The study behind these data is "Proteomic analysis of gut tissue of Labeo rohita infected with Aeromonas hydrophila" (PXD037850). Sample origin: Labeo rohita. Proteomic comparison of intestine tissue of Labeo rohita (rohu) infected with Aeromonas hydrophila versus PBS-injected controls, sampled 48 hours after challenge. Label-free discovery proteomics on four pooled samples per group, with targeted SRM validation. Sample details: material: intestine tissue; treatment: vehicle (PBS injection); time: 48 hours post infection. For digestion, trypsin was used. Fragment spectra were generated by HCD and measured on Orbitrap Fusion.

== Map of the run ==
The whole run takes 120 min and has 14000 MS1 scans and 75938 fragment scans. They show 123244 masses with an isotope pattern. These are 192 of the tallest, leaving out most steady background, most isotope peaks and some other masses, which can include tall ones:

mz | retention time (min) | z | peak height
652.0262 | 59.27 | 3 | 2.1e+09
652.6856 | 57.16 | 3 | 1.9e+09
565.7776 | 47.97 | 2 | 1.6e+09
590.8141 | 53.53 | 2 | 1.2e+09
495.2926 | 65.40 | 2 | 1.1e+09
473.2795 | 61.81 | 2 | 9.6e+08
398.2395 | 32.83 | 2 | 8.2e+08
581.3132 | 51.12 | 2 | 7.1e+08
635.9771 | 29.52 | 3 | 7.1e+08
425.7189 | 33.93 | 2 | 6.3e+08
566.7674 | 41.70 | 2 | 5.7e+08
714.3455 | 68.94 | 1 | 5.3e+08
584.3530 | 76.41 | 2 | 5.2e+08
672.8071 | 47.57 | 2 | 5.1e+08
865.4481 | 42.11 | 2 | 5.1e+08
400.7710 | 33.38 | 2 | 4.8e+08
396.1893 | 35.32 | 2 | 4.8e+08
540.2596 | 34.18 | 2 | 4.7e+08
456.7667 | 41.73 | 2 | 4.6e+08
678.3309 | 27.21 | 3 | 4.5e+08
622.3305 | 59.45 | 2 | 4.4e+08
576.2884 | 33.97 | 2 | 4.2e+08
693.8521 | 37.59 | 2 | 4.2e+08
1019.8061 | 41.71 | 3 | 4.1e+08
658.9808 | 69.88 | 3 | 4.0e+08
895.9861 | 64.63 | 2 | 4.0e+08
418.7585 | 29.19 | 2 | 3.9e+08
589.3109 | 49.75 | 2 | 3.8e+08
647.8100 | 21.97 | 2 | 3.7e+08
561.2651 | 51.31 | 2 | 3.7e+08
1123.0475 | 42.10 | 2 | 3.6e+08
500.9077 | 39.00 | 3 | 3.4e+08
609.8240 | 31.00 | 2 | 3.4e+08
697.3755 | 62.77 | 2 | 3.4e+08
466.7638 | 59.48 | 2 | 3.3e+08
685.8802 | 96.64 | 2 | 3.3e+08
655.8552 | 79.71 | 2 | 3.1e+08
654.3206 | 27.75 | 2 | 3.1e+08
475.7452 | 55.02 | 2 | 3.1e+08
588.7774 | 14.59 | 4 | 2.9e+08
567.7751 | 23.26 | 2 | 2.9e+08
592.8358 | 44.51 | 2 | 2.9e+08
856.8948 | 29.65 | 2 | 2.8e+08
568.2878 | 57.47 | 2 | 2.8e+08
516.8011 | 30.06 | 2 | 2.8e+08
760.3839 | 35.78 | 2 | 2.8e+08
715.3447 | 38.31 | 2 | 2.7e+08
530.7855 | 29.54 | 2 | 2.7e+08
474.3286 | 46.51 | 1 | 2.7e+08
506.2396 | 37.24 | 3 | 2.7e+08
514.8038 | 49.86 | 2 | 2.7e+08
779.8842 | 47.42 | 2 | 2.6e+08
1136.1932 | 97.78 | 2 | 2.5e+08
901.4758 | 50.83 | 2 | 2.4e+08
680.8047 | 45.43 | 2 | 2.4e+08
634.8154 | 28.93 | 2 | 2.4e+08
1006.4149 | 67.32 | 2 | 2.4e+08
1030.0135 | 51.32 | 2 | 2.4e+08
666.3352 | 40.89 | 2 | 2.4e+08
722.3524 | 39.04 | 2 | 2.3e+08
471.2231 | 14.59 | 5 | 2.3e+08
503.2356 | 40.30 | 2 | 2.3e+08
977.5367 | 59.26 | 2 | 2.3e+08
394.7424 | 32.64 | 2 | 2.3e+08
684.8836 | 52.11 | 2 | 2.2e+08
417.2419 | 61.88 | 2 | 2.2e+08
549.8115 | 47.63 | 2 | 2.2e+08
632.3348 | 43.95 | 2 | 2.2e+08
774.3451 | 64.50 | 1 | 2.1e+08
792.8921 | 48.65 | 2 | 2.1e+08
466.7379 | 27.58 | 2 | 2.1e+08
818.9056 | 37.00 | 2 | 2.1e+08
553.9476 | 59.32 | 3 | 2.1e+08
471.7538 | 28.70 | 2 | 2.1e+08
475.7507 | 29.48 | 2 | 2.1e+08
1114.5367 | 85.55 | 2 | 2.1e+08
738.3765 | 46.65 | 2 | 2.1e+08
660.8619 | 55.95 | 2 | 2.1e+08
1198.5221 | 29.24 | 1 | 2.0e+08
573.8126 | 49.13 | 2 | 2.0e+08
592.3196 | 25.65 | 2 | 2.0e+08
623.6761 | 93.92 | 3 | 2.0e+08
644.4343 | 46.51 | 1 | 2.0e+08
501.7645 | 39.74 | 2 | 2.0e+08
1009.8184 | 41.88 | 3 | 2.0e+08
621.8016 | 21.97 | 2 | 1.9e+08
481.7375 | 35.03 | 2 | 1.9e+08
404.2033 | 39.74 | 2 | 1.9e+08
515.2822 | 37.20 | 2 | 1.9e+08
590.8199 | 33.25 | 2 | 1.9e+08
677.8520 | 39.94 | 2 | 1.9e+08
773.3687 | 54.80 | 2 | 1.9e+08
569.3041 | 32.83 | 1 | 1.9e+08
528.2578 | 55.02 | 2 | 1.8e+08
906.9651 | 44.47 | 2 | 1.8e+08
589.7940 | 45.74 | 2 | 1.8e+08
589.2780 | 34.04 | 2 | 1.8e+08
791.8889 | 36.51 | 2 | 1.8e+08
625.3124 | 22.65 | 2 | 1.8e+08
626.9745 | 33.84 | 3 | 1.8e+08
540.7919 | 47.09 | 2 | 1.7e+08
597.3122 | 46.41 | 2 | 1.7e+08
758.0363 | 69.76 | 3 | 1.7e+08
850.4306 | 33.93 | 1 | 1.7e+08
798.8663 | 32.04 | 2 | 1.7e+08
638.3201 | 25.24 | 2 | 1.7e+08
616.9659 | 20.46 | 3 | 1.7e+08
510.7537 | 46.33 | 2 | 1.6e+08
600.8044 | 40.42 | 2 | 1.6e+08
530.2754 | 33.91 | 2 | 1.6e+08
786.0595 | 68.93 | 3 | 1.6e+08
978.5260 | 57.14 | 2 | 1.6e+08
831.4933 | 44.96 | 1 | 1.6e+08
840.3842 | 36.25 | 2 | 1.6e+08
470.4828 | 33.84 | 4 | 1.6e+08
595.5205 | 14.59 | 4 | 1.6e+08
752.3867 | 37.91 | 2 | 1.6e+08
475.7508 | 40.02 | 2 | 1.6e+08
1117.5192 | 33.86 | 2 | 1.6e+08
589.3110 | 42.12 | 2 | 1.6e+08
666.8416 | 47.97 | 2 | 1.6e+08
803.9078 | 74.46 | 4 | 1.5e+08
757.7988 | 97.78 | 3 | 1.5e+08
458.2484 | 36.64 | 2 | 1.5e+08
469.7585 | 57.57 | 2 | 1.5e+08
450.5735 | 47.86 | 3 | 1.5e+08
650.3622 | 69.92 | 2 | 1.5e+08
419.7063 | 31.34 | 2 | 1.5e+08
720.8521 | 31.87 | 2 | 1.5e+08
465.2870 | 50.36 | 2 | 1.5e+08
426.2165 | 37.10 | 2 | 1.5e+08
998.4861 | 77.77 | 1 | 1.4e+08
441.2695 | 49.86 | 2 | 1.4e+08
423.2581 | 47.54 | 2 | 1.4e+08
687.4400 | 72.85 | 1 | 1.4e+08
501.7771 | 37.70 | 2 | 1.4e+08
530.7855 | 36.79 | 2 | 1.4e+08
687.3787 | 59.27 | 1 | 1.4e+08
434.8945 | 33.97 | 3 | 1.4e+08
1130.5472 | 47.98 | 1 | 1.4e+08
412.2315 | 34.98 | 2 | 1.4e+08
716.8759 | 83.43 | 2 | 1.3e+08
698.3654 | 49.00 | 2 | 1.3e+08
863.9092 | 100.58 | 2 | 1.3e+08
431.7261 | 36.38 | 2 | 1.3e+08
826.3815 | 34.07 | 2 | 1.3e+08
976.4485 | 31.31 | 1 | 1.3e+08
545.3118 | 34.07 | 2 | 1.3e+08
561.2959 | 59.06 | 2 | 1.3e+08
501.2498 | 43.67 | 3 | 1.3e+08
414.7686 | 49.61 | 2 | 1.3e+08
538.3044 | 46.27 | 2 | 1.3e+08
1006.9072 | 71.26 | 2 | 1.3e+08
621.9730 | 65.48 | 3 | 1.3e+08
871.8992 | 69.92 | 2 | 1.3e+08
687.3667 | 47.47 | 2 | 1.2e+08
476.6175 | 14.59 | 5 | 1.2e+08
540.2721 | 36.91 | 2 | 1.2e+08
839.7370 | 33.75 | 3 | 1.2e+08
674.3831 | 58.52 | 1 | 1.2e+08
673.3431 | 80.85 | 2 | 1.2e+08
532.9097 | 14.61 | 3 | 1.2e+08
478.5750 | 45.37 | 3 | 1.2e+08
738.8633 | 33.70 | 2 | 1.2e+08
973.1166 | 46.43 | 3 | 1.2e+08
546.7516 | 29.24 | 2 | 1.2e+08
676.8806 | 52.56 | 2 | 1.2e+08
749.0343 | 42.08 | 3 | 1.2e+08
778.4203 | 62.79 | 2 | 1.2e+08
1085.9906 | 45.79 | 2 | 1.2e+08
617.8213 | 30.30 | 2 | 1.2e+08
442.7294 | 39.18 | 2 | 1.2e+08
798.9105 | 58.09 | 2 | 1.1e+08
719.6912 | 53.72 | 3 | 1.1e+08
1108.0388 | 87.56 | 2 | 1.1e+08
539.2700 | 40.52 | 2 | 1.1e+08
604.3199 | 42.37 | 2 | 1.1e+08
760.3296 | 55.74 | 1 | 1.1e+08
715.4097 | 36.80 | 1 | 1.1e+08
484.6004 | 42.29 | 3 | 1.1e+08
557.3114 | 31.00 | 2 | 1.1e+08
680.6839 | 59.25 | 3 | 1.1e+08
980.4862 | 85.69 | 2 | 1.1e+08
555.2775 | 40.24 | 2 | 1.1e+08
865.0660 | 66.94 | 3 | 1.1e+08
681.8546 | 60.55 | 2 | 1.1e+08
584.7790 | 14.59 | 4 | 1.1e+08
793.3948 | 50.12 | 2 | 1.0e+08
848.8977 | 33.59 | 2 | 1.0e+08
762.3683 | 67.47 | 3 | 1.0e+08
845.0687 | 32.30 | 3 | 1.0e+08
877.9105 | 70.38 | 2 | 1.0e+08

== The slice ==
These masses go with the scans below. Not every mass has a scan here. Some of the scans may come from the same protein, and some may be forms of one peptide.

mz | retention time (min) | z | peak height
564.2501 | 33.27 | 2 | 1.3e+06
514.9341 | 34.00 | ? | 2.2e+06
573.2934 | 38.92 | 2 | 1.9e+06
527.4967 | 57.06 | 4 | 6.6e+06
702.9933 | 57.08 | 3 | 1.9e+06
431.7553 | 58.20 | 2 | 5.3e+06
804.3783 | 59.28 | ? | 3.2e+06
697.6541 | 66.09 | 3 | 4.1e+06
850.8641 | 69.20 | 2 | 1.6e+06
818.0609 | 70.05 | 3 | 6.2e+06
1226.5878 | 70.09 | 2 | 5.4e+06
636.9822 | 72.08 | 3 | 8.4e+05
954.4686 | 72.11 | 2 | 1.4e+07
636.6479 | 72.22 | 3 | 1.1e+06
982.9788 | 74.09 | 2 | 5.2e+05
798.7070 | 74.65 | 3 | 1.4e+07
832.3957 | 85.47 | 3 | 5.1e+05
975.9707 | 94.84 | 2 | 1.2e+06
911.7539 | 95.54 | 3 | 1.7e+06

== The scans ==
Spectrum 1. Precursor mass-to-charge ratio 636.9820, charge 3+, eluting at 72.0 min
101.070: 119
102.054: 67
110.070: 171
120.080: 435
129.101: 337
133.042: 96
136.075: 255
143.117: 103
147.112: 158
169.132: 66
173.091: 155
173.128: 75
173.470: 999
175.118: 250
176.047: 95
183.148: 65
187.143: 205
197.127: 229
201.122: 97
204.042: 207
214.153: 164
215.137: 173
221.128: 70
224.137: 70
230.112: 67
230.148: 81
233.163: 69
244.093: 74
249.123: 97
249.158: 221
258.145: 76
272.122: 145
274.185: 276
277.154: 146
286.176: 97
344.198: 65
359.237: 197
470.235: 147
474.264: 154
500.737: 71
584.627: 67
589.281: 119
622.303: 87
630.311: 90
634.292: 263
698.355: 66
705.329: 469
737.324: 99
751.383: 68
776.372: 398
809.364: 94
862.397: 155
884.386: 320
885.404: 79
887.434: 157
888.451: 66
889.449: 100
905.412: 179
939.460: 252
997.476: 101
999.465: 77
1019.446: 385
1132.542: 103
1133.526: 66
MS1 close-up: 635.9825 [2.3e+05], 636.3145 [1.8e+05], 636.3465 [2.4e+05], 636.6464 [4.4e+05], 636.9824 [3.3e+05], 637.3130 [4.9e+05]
Sequence: LTFTGQQINEAAC[+57.0215]DLAR with an M+1 precursor, 0.99
From: Betaine--homocysteine S-methyltransferase 1 (ROHU_035422, A0A498LHW4)
Matched peaks: Q immonium 101.07, E immonium 102.05, F immonium 120.08, C(cam) immonium 133.04, y1 175.12, a2 187.14, b2-H2O 197.13, b2 215.14, int(EAA) 272.12, b3-H2O 344.20, y3 359.24, y4 474.26, b6-H2O 630.31, y5 634.29, y6 705.33, y7 776.37, y8 905.41, y9 1019.45, b10 1132.54

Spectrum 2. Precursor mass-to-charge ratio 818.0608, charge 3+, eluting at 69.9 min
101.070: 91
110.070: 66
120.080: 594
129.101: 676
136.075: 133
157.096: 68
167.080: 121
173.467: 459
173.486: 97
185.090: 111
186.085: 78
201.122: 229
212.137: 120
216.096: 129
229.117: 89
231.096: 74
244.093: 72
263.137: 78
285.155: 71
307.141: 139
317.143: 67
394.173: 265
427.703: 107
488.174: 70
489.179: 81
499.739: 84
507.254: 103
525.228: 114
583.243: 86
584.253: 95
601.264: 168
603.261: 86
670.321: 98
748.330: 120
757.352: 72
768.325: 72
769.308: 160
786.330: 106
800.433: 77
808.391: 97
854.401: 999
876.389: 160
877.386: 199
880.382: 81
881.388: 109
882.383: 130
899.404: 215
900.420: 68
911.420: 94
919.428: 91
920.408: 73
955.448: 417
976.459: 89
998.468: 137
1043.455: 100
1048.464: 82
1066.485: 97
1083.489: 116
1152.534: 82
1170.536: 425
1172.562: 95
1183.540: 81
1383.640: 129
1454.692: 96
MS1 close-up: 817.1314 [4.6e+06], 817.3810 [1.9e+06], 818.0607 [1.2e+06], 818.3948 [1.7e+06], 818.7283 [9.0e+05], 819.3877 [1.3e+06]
Sequence: EVANEGDALVAGGVSQTPSYLSC[+57.0215]K, 0.99
From: Betaine--homocysteine S-methyltransferase 1 (ROHU_035422, A0A498LHW4)
Matched peaks: Q immonium 101.07, y1-H2O 129.10, Y immonium 136.08, int(GV) 157.10, int(PS-H2O) 167.08, int(PS) 185.09, int(AN) 186.09, a2 201.12, int(SQ) 216.10, b2 229.12, int(NE) 244.09, int(VAN) 285.16, y2 307.14, int(SQT) 317.14, y3 394.17, y7^2+ 427.70, y4 507.25, b5-H2O 525.23, y5 670.32, y6 757.35, b8 786.33, y7 854.40, b9-H2O 881.39, b9-NH3 882.38, b9 899.40, y8 955.45, b10 998.47, y9-NH3 1066.49, y9 1083.49, y10-H2O 1152.53, y10 1170.54, b13 1183.54, y13 1383.64, y14 1454.69

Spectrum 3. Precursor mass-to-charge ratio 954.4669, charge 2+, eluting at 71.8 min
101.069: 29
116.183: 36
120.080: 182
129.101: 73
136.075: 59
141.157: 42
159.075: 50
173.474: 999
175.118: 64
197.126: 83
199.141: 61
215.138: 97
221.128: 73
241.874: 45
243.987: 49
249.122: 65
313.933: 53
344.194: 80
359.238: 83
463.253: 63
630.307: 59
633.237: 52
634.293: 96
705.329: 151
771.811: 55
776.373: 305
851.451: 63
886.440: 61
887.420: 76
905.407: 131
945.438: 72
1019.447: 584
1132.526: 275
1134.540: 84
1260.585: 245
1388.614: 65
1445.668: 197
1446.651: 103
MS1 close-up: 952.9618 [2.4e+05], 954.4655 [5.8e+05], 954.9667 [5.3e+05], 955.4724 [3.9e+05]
Sequence: LTFTGQQINEAAC[+57.0215]DLAR, 0.99
From: Betaine--homocysteine S-methyltransferase 1 (ROHU_035422, A0A498LHW4)
Matched peaks: Q immonium 101.07, F immonium 120.08, int(TG) 159.08, y1 175.12, b2-H2O 197.13, b2 215.14, int(TF-CO) 221.13, int(TF) 249.12, b3-H2O 344.19, y3 359.24, b4 463.25, y5 634.29, y6 705.33, y7 776.37, y8 905.41, y9 1019.45, y10 1132.53, y11 1260.59, y13 1445.67

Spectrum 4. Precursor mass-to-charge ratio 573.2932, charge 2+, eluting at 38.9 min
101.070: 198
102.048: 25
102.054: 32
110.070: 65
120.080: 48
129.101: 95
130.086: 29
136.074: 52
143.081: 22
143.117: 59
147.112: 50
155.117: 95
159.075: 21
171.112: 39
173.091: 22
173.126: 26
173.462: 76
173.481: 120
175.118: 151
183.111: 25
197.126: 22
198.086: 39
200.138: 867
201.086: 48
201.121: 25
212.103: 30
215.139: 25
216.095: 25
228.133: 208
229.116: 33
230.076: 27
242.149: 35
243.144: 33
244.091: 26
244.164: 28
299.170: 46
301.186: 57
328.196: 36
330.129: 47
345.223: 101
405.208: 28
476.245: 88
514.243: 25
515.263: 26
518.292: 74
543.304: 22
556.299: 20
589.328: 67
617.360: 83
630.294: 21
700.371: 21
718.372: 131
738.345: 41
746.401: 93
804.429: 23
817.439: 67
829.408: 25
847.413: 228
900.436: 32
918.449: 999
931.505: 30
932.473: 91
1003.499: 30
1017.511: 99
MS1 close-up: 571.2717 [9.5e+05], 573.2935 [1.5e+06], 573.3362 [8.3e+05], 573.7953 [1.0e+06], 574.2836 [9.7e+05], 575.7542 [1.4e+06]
Sequence: [+57.0215]-AVAEELATER, 0.80
From: Betaine--homocysteine S-methyltransferase 1 (ROHU_035422, A0A498LHW4), if the peptide is right
Matched peaks: a1 101.07, E immonium 102.05, int(VA-CO) 143.12, int(VA) 171.11, int(AT) 173.09, y1 175.12, a2 200.14, int(AE) 201.09, b2 228.13, b3 299.17, int(AEE) 330.13, y3 405.21, y4 476.25, y5 589.33, y6 718.37, y7-H2O 829.41, y7 847.41, y8-H2O 900.44, y8 918.45, y9 1017.51

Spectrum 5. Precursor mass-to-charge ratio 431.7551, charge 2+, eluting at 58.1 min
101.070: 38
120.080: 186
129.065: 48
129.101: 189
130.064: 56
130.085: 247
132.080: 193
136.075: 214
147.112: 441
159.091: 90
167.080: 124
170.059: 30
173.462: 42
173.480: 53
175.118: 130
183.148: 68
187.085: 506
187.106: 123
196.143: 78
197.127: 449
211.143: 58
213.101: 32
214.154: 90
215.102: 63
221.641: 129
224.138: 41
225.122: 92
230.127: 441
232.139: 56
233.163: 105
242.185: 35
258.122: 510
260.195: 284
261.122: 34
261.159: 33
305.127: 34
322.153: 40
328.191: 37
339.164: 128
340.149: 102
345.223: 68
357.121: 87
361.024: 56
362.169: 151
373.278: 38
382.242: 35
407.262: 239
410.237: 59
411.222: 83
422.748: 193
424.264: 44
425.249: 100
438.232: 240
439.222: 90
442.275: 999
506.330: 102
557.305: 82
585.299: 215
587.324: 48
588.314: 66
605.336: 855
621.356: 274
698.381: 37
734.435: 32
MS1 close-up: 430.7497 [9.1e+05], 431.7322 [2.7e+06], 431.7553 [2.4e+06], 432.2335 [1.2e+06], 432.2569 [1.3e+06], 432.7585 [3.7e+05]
Sequence: QLDVFIK, 0.99
From: Betaine--homocysteine S-methyltransferase 1 (ROHU_035422, A0A498LHW4)
Matched peaks: a1 101.07, F immonium 120.08, y1-H2O 129.10, y1-NH3 130.09, y1 147.11, a2 214.15, b2-H2O 224.14, b2-NH3 225.12, y2-H2O 242.19, y2 260.20, b3-H2O 339.16, b3-NH3 340.15, int(DVF) 362.17, y3 407.26, precursor-H2O^2+ 422.75, b4-H2O 438.23, y4 506.33, b5-H2O 585.30, y5 621.36, b6-H2O 698.38, y6 734.44

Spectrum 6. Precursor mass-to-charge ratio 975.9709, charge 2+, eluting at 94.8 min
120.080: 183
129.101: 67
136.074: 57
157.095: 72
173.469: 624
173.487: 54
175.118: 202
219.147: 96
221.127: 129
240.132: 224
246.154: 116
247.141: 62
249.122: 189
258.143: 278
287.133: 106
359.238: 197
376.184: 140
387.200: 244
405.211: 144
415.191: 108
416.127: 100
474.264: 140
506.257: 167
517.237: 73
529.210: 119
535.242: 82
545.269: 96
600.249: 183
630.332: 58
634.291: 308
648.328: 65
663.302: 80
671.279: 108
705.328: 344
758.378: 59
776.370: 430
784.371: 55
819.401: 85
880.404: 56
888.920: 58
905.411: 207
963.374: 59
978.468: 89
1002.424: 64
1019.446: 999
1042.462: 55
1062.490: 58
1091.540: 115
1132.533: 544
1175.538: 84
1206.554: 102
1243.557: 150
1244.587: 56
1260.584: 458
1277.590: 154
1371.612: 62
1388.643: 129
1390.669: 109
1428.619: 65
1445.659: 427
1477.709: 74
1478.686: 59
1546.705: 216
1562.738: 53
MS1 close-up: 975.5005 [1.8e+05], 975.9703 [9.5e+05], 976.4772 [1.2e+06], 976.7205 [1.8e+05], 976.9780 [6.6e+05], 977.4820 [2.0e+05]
Relative to scan 3, this peptide measures about 43.01 Da heavier. Shared peaks include scan 3's y5, y6, y7, y8, y9, y10, y11 and y13. Shifted by that mass: that scan's b2 to 258.14, b4 to 506.26.
Sequence: [+43.0058]-LTFTGQQINEAAC[+57.0215]DLAR, 0.85
From: Betaine--homocysteine S-methyltransferase 1 (ROHU_035422, A0A498LHW4)
Matched peaks: F immonium 120.08, a1 129.10, b1 157.10, y1 175.12, int(TF-CO) 221.13, b2-H2O 240.13, y2 246.15, int(TF) 249.12, b2 258.14, int(TGQ) 287.13, y3 359.24, b3-H2O 387.20, b3 405.21, int(TGQQ) 415.19, y4 474.26, b4 506.26, b5-H2O 545.27, y5 634.29, y6 705.33, y7 776.37, b7 819.40, y16-H2O^2+ 888.92, y8 905.41, y9-NH3 1002.42, y9 1019.45, y10 1132.53, y11-NH3 1243.56, y11 1260.58, y12-NH3 1371.61, y12 1388.64, y13 1445.66, y14 1546.71

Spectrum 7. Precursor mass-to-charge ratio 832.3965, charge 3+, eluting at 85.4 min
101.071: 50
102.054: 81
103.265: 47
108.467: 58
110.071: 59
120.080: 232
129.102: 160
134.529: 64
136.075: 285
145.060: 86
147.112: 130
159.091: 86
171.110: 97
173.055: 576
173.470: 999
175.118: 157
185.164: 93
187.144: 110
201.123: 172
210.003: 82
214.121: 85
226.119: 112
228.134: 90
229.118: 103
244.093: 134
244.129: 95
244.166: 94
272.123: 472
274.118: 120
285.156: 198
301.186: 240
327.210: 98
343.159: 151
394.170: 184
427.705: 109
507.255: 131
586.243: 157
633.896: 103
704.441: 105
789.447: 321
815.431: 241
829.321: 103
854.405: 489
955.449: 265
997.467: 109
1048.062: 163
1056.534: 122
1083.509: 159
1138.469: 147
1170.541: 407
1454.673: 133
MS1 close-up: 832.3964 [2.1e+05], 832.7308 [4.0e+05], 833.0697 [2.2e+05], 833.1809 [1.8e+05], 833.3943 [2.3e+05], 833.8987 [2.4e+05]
Against scan 2, the neutral mass is about 43.01 Da heavier. The peaks in common include that scan's y3, y4, y7, y7^2+, y8, y9, y10 and y14. Moved by the same mass: scan 2's b2 to 272.12, b8 to 829.32.
Sequence: [+43.0058]-EVANEGDALVAGGVSQTPSYLSC[+57.0215]K, 0.90
From: Betaine--homocysteine S-methyltransferase 1 (ROHU_035422, A0A498LHW4)
Matched peaks: Q immonium 101.07, E immonium 102.05, y1-H2O 129.10, Y immonium 136.08, a1 145.06, y1 147.11, int(VA) 171.11, b1 173.06, int(LS) 201.12, int(VAG) 228.13, int(NE) 244.09, a2 244.13, b2 272.12, int(VAN) 285.16, b3 343.16, y3 394.17, y7^2+ 427.71, y4 507.26, b5 586.24, b8 829.32, y7 854.41, y8 955.45, y9 1083.51, y10 1170.54, y14 1454.67

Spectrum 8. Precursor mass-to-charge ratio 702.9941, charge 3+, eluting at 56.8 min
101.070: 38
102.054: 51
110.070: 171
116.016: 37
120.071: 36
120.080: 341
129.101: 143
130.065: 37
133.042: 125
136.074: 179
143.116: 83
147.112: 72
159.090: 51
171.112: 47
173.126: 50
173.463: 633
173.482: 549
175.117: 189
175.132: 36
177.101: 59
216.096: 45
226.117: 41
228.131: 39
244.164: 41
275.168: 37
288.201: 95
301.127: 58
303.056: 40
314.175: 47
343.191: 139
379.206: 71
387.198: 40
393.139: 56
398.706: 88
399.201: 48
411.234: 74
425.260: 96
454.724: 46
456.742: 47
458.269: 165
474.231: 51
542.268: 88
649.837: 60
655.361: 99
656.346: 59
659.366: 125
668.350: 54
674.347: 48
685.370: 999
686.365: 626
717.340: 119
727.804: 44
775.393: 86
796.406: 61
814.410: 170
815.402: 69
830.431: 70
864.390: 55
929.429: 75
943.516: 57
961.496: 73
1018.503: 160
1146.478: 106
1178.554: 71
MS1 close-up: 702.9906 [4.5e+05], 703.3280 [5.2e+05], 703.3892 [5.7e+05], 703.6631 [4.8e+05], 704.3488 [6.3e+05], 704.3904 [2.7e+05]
Sequence: AGIHYIGGC[+57.0215]C[+57.0215]GFEPYHIR, 0.99
From: Betaine--homocysteine S-methyltransferase 1 (ROHU_035422, A0A498LHW4)
Matched peaks: a2 101.07, E immonium 102.05, H immonium 110.07, F immonium 120.08, C(cam) immonium 133.04, Y immonium 136.07, int(GI-CO) 143.12, int(GI) 171.11, y1 175.12, int(IGG) 228.13, y2 288.20, int(HY) 301.13, y5^2+ 343.19, b4 379.21, y6-H2O^2+ 398.71, y6-NH3^2+ 399.20, y3 425.26, b5 542.27, b6 655.36, y5-NH3 668.35, y5 685.37, y6-H2O 796.41, y6 814.41, b9 929.43, y7 961.50, y8 1018.50, b11 1146.48, y9 1178.55

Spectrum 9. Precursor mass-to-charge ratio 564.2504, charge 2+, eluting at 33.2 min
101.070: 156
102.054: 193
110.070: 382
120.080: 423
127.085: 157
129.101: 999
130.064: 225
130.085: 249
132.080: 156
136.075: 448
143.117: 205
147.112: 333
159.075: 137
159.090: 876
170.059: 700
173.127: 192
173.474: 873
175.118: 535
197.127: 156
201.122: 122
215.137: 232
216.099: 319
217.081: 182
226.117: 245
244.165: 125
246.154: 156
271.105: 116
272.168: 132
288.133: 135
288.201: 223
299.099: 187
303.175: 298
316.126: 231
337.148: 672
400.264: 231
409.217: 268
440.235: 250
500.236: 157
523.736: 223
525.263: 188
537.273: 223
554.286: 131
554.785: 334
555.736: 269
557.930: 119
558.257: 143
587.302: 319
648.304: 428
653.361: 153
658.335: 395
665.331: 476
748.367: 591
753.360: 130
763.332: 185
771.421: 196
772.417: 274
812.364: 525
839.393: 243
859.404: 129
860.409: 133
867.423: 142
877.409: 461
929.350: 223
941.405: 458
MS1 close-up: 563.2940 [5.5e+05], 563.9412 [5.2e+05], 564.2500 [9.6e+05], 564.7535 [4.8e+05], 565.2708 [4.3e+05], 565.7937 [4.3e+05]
Sequence: WEM[+15.9949]QQYAR, 0.99
From: Betaine--homocysteine S-methyltransferase 1 (ROHU_035422, A0A498LHW4)
Matched peaks: Q immonium 101.07, E immonium 102.05, Y immonium 136.08, W immonium 159.09, y1 175.12, y2 246.15, a2 288.13, b2 316.13, y3 409.22, y4 537.27, precursor-NH3^2+ 555.74, y5-NH3 648.30, y5 665.33, y6-CH4SO 748.37, y6 812.36, y7-CH4SO 877.41, y7 941.41

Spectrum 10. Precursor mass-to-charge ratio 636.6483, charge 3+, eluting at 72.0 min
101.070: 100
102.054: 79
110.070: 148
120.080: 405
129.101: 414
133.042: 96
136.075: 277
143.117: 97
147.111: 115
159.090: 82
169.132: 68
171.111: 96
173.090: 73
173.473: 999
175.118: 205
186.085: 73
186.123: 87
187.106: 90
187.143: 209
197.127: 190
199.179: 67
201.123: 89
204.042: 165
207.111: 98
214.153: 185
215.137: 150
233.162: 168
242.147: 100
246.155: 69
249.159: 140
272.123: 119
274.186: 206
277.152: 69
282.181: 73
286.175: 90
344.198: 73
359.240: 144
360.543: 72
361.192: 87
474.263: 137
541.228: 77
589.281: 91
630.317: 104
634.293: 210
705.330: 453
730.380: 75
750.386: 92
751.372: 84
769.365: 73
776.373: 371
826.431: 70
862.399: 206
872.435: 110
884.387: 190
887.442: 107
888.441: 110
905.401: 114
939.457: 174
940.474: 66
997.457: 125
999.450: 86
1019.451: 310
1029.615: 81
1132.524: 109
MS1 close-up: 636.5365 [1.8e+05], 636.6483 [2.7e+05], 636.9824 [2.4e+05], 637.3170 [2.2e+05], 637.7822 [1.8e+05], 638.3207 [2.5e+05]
Same neutral mass as scan 3, in a different charge state and at about the same time. The peaks in common include scan 3's y1, y3, y5, y6, y7, y8, y9 and y10.
Sequence: LTFTGQQINEAAC[+57.0215]DLAR, 0.99
From: Betaine--homocysteine S-methyltransferase 1 (ROHU_035422, A0A498LHW4)
Matched peaks: Q immonium 101.07, E immonium 102.05, F immonium 120.08, C(cam) immonium 133.04, y1 175.12, a2 187.14, b2-H2O 197.13, b2 215.14, y2 246.16, int(EAA) 272.12, b3-H2O 344.20, y3 359.24, y4 474.26, b6-H2O 630.32, y5 634.29, y6 705.33, y7 776.37, y8 905.40, y9 1019.45, y10 1132.52

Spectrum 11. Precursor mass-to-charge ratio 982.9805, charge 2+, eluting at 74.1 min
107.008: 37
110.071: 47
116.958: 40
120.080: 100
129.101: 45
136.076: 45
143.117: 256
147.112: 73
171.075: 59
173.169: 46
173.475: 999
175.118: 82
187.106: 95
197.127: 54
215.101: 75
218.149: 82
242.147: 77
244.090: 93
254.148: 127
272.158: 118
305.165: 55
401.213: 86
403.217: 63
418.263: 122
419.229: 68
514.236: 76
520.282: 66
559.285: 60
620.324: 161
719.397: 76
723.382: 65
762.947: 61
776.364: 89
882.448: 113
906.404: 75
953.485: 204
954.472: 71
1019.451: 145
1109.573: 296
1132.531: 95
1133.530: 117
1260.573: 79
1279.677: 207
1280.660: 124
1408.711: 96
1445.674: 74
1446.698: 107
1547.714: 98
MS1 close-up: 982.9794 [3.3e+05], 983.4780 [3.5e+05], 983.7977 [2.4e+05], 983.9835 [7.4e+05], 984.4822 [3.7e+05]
Sequence: [+57.0215]-LTFTGQQINEAAC[+57.0215]DLAR, 0.35
From: Betaine--homocysteine S-methyltransferase 1 (ROHU_035422, A0A498LHW4), if the peptide is right
Matched peaks: F immonium 120.08, a1 143.12, y1 175.12, b2-H2O 254.15, b2 272.16, b3-H2O 401.21, b3 419.23, b4 520.28, b5-H2O 559.29, y7 776.36, y9 1019.45, y10 1132.53, y10 isotope 1133.53, y11 1260.57, y13 1445.67

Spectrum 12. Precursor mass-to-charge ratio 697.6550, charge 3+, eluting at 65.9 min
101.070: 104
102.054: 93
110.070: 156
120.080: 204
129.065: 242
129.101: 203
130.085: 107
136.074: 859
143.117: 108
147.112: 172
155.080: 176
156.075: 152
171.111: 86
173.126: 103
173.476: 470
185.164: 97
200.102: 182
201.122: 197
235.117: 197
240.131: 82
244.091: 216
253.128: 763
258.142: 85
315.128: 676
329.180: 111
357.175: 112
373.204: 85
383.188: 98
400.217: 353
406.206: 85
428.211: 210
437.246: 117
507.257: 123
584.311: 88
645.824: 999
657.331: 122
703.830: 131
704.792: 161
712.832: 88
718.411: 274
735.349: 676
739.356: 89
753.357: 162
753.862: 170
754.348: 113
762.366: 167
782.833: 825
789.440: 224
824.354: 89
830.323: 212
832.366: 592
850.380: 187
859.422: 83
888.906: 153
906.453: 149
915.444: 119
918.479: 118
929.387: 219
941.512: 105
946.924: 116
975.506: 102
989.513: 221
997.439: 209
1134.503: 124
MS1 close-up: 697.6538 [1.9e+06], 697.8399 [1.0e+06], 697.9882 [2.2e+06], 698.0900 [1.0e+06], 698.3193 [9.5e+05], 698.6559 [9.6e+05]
Sequence: AGADIVGVNC[+57.0215]HFDPMTC[+57.0215]VK, 0.99
From: Betaine--homocysteine S-methyltransferase 1 (ROHU_035422, A0A498LHW4)
Matched peaks: a2 101.07, H immonium 110.07, F immonium 120.08, b2 129.07, y1-H2O 129.10, y1-NH3 130.09, y1 147.11, b3 200.10, int(GAD) 244.09, b4 315.13, int(GADI) 357.18, a5 400.22, y3 406.21, b5 428.21, y4 507.26, y11^2+ 704.79, y6 735.35, y13^2+ 782.83, y14^2+ 832.37, y7 850.38, y15^2+ 888.91, y8 997.44, y9 1134.50

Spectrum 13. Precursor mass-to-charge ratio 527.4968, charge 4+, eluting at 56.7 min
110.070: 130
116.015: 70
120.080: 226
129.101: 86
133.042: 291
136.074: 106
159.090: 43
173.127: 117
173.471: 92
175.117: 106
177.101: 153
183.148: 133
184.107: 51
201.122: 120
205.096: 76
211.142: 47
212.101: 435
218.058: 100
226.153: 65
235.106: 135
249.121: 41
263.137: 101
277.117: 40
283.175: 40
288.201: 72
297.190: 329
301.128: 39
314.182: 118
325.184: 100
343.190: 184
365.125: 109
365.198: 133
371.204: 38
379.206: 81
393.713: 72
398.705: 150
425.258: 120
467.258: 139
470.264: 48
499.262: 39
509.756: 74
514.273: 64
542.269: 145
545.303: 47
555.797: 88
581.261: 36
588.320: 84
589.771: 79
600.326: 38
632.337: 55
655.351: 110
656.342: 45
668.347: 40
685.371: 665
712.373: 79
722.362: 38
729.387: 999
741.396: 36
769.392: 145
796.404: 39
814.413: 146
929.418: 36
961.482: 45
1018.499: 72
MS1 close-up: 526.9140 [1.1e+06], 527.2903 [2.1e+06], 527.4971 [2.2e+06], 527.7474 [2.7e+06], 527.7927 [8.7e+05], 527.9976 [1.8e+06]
Same neutral mass as scan 8, at another charge and at about the same time. Recurring here: that scan's y1, y2, y3, y5, y5^2+, y6, y7 and y8.
Sequence: AGIHYIGGC[+57.0215]C[+57.0215]GFEPYHIR, 0.99
From: Betaine--homocysteine S-methyltransferase 1 (ROHU_035422, A0A498LHW4)
Matched peaks: H immonium 110.07, F immonium 120.08, C(cam) immonium 133.04, Y immonium 136.07, y1 175.12, y2 288.20, y5^2+ 343.19, int(C[+57.0215]GF) 365.13, b4 379.21, y6-H2O^2+ 398.71, y3 425.26, y8^2+ 509.76, a5 514.27, b5 542.27, y9-NH3^2+ 581.26, y4 588.32, y9^2+ 589.77, b6 655.35, y5-NH3 668.35, y5 685.37, b7 712.37, a8 741.40, b8 769.39, y6-H2O 796.40, y6 814.41, b9 929.42, y7 961.48, y8 1018.50

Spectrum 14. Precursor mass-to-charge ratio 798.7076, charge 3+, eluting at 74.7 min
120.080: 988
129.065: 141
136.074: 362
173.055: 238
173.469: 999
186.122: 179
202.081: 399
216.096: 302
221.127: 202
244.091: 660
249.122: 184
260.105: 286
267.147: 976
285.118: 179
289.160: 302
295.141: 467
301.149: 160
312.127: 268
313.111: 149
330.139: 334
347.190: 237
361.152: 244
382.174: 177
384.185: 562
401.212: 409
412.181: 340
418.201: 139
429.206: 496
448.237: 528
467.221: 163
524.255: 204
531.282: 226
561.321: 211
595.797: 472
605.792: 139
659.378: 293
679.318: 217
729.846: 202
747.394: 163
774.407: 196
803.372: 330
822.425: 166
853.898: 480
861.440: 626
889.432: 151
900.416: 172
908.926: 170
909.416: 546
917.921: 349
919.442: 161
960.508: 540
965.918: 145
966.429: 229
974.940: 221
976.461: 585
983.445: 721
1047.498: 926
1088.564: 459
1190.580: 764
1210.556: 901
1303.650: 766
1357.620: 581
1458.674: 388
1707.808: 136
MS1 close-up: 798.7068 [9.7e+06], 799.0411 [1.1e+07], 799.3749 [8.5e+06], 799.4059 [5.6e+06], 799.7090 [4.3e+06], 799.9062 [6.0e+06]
Sequence: AGSNVMQTFTFYASDDKLENR, 0.99
From: Betaine--homocysteine S-methyltransferase 1 (ROHU_035422, A0A498LHW4)
Matched peaks: F immonium 120.08, b2 129.07, Y immonium 136.07, int(SN) 202.08, b3 216.10, int(TF-CO) 221.13, int(EN) 244.09, int(TF) 249.12, int(MQ) 260.11, y2 289.16, int(SNV) 301.15, b4-H2O 312.13, b4-NH3 313.11, b4 330.14, int(MQT) 361.15, a5 401.21, b5-NH3 412.18, y3 418.20, b5 429.21, y9^2+ 524.26, y4 531.28, y10^2+ 605.79, y5 659.38, y11^2+ 679.32, y12^2+ 729.85, y6 774.41, y13^2+ 803.37, y14^2+ 853.90, y7 889.43, y15-H2O^2+ 908.93, y15-NH3^2+ 909.42, y15^2+ 917.92, y16-NH3^2+ 974.94, y8 976.46, y16^2+ 983.45, y9 1047.50, y10 1210.56, y11 1357.62, y12 1458.67
Likely interfering peptide: FFSQQVNWITAEK (2+, m/z 799.41): b2 295.14, y3 347.19, b3 382.17, y4 448.24, y5 561.32, y6 747.39, y7 861.44, y8 960.51, y9 1088.56, y11 1303.65

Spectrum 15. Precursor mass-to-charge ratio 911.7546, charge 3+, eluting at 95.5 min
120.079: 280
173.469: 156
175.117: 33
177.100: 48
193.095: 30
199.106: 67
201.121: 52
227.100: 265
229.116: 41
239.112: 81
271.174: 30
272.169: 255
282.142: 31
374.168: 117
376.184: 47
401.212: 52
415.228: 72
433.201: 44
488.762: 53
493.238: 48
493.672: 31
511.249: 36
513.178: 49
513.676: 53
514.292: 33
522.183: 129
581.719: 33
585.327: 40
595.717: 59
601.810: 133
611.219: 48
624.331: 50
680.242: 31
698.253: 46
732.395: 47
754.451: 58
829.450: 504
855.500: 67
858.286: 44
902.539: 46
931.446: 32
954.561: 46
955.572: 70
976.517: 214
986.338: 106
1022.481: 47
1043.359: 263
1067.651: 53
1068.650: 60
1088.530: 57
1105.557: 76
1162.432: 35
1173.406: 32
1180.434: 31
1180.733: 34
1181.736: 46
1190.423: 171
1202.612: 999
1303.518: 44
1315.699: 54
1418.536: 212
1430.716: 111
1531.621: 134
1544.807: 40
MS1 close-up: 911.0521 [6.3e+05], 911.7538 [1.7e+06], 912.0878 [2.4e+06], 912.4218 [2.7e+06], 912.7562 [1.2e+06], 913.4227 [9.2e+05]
Sequence: HTPDC[+57.0215]SC[+57.0215]QGFIDLPEFPFALEPR, 0.99
From: Betaine--homocysteine S-methyltransferase 1 (ROHU_035422, A0A498LHW4)
Matched peaks: F immonium 120.08, y1 175.12, int(TP) 199.11, int(ID-CO) 201.12, int(PE) 227.10, int(ID) 229.12, b2 239.11, y2 272.17, int(PEF) 374.17, int(FID) 376.18, y3 401.21, y7^2+ 415.23, y8^2+ 488.76, b8^2+ 493.67, b9-H2O^2+ 513.18, b9-H2O^2+ isotope 513.68, y4 514.29, b9^2+ 522.18, y5 585.33, b10^2+ 595.72, y10^2+ 601.81, b5 611.22, b6-H2O 680.24, b6 698.25, y6 732.40, y7 829.45, b7 858.29, y8 976.52, b8 986.34, b9 1043.36, y9-NH3 1088.53, y9 1105.56, a10 1162.43, b10-NH3 1173.41, b10 1190.42, y10 1202.61, b11 1303.52, y11 1315.70, b12 1418.54, y12 1430.72, b13 1531.62

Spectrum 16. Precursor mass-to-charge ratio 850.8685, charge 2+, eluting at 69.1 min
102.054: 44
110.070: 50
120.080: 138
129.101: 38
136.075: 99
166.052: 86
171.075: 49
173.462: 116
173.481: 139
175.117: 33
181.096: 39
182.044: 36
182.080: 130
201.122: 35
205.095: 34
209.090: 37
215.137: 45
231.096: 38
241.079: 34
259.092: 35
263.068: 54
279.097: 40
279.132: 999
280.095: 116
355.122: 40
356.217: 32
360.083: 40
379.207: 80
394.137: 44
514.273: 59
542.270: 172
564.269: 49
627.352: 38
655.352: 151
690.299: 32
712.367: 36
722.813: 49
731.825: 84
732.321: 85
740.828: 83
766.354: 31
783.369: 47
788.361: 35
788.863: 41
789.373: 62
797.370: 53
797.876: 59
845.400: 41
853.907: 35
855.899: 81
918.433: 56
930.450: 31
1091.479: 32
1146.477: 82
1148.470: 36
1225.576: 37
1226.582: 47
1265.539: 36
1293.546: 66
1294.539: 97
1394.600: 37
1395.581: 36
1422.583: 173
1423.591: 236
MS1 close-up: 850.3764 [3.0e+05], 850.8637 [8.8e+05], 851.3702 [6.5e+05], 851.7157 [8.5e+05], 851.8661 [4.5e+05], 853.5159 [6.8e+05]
Relative to scan 13, the neutral mass is about 406.24 Da lighter. The peaks in common include scan 13's b4, b5, b6 and b7. Shifted by that mass: scan 13's y4 to 182.08 (y1 here), y5 to 279.13 (y2 here).
Sequence: AGIHYIGGC[+57.0215]C[+57.0215]GFEPY, 0.90
From: Betaine--homocysteine S-methyltransferase 1 (ROHU_035422, A0A498LHW4)
Matched peaks: E immonium 102.05, H immonium 110.07, F immonium 120.08, Y immonium 136.08, y1 182.08, int(GF) 205.10, y2 279.13, b4 379.21, a5 514.27, b5 542.27, b6 655.35, b7 712.37, b11 1146.48, a12 1265.54, b12 1293.55, b12 isotope 1294.54, b13 1422.58, b13 isotope 1423.59

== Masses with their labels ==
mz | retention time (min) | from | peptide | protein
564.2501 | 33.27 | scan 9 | WEM[+15.9949]QQYAR | Betaine--homocysteine S-methyltransferase 1 (A0A498LHW4)
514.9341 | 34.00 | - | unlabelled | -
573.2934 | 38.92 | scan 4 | [+57.0215]-AVAEELATER (uncertain) | Betaine--homocysteine S-methyltransferase 1 (A0A498LHW4), if the peptide is right
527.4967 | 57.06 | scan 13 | AGIHYIGGC[+57.0215]C[+57.0215]GFEPYHIR | Betaine--homocysteine S-methyltransferase 1 (A0A498LHW4)
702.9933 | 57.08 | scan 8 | AGIHYIGGC[+57.0215]C[+57.0215]GFEPYHIR | Betaine--homocysteine S-methyltransferase 1 (A0A498LHW4)
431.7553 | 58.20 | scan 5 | QLDVFIK | Betaine--homocysteine S-methyltransferase 1 (A0A498LHW4)
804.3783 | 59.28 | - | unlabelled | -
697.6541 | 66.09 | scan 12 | AGADIVGVNC[+57.0215]HFDPMTC[+57.0215]VK | Betaine--homocysteine S-methyltransferase 1 (A0A498LHW4)
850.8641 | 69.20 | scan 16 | AGIHYIGGC[+57.0215]C[+57.0215]GFEPY | Betaine--homocysteine S-methyltransferase 1 (A0A498LHW4)
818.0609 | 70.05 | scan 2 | EVANEGDALVAGGVSQTPSYLSC[+57.0215]K | Betaine--homocysteine S-methyltransferase 1 (A0A498LHW4)
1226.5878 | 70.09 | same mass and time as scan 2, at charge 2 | EVANEGDALVAGGVSQTPSYLSC[+57.0215]K | Betaine--homocysteine S-methyltransferase 1 (A0A498LHW4)
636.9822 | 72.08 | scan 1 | LTFTGQQINEAAC[+57.0215]DLAR with an M+1 precursor | Betaine--homocysteine S-methyltransferase 1 (A0A498LHW4)
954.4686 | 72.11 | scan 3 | LTFTGQQINEAAC[+57.0215]DLAR | Betaine--homocysteine S-methyltransferase 1 (A0A498LHW4)
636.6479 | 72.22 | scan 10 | LTFTGQQINEAAC[+57.0215]DLAR | Betaine--homocysteine S-methyltransferase 1 (A0A498LHW4)
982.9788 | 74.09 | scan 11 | [+57.0215]-LTFTGQQINEAAC[+57.0215]DLAR (only a guess) | Betaine--homocysteine S-methyltransferase 1 (A0A498LHW4), if the peptide is right
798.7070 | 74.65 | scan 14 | AGSNVMQTFTFYASDDKLENR | Betaine--homocysteine S-methyltransferase 1 (A0A498LHW4)
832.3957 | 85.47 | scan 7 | [+43.0058]-EVANEGDALVAGGVSQTPSYLSC[+57.0215]K | Betaine--homocysteine S-methyltransferase 1 (A0A498LHW4)
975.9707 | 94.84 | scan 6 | [+43.0058]-LTFTGQQINEAAC[+57.0215]DLAR | Betaine--homocysteine S-methyltransferase 1 (A0A498LHW4)
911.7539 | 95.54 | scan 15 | HTPDC[+57.0215]SC[+57.0215]QGFIDLPEFPFALEPR | Betaine--homocysteine S-methyltransferase 1 (A0A498LHW4)

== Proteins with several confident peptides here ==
- Scans 1, 2, 3, 5, 6, 7, 8, 9, 10, 12, 13, 14, 15 and 16: 9 peptides of Betaine--homocysteine S-methyltransferase 1 (ROHU_035422, A0A498LHW4). These scans cover residues 114-134, 138-178, 190-196, 254-272, 298-320, 325-332 and 337-354 of its 451 residues. Scans 4 and 11 may belong here too.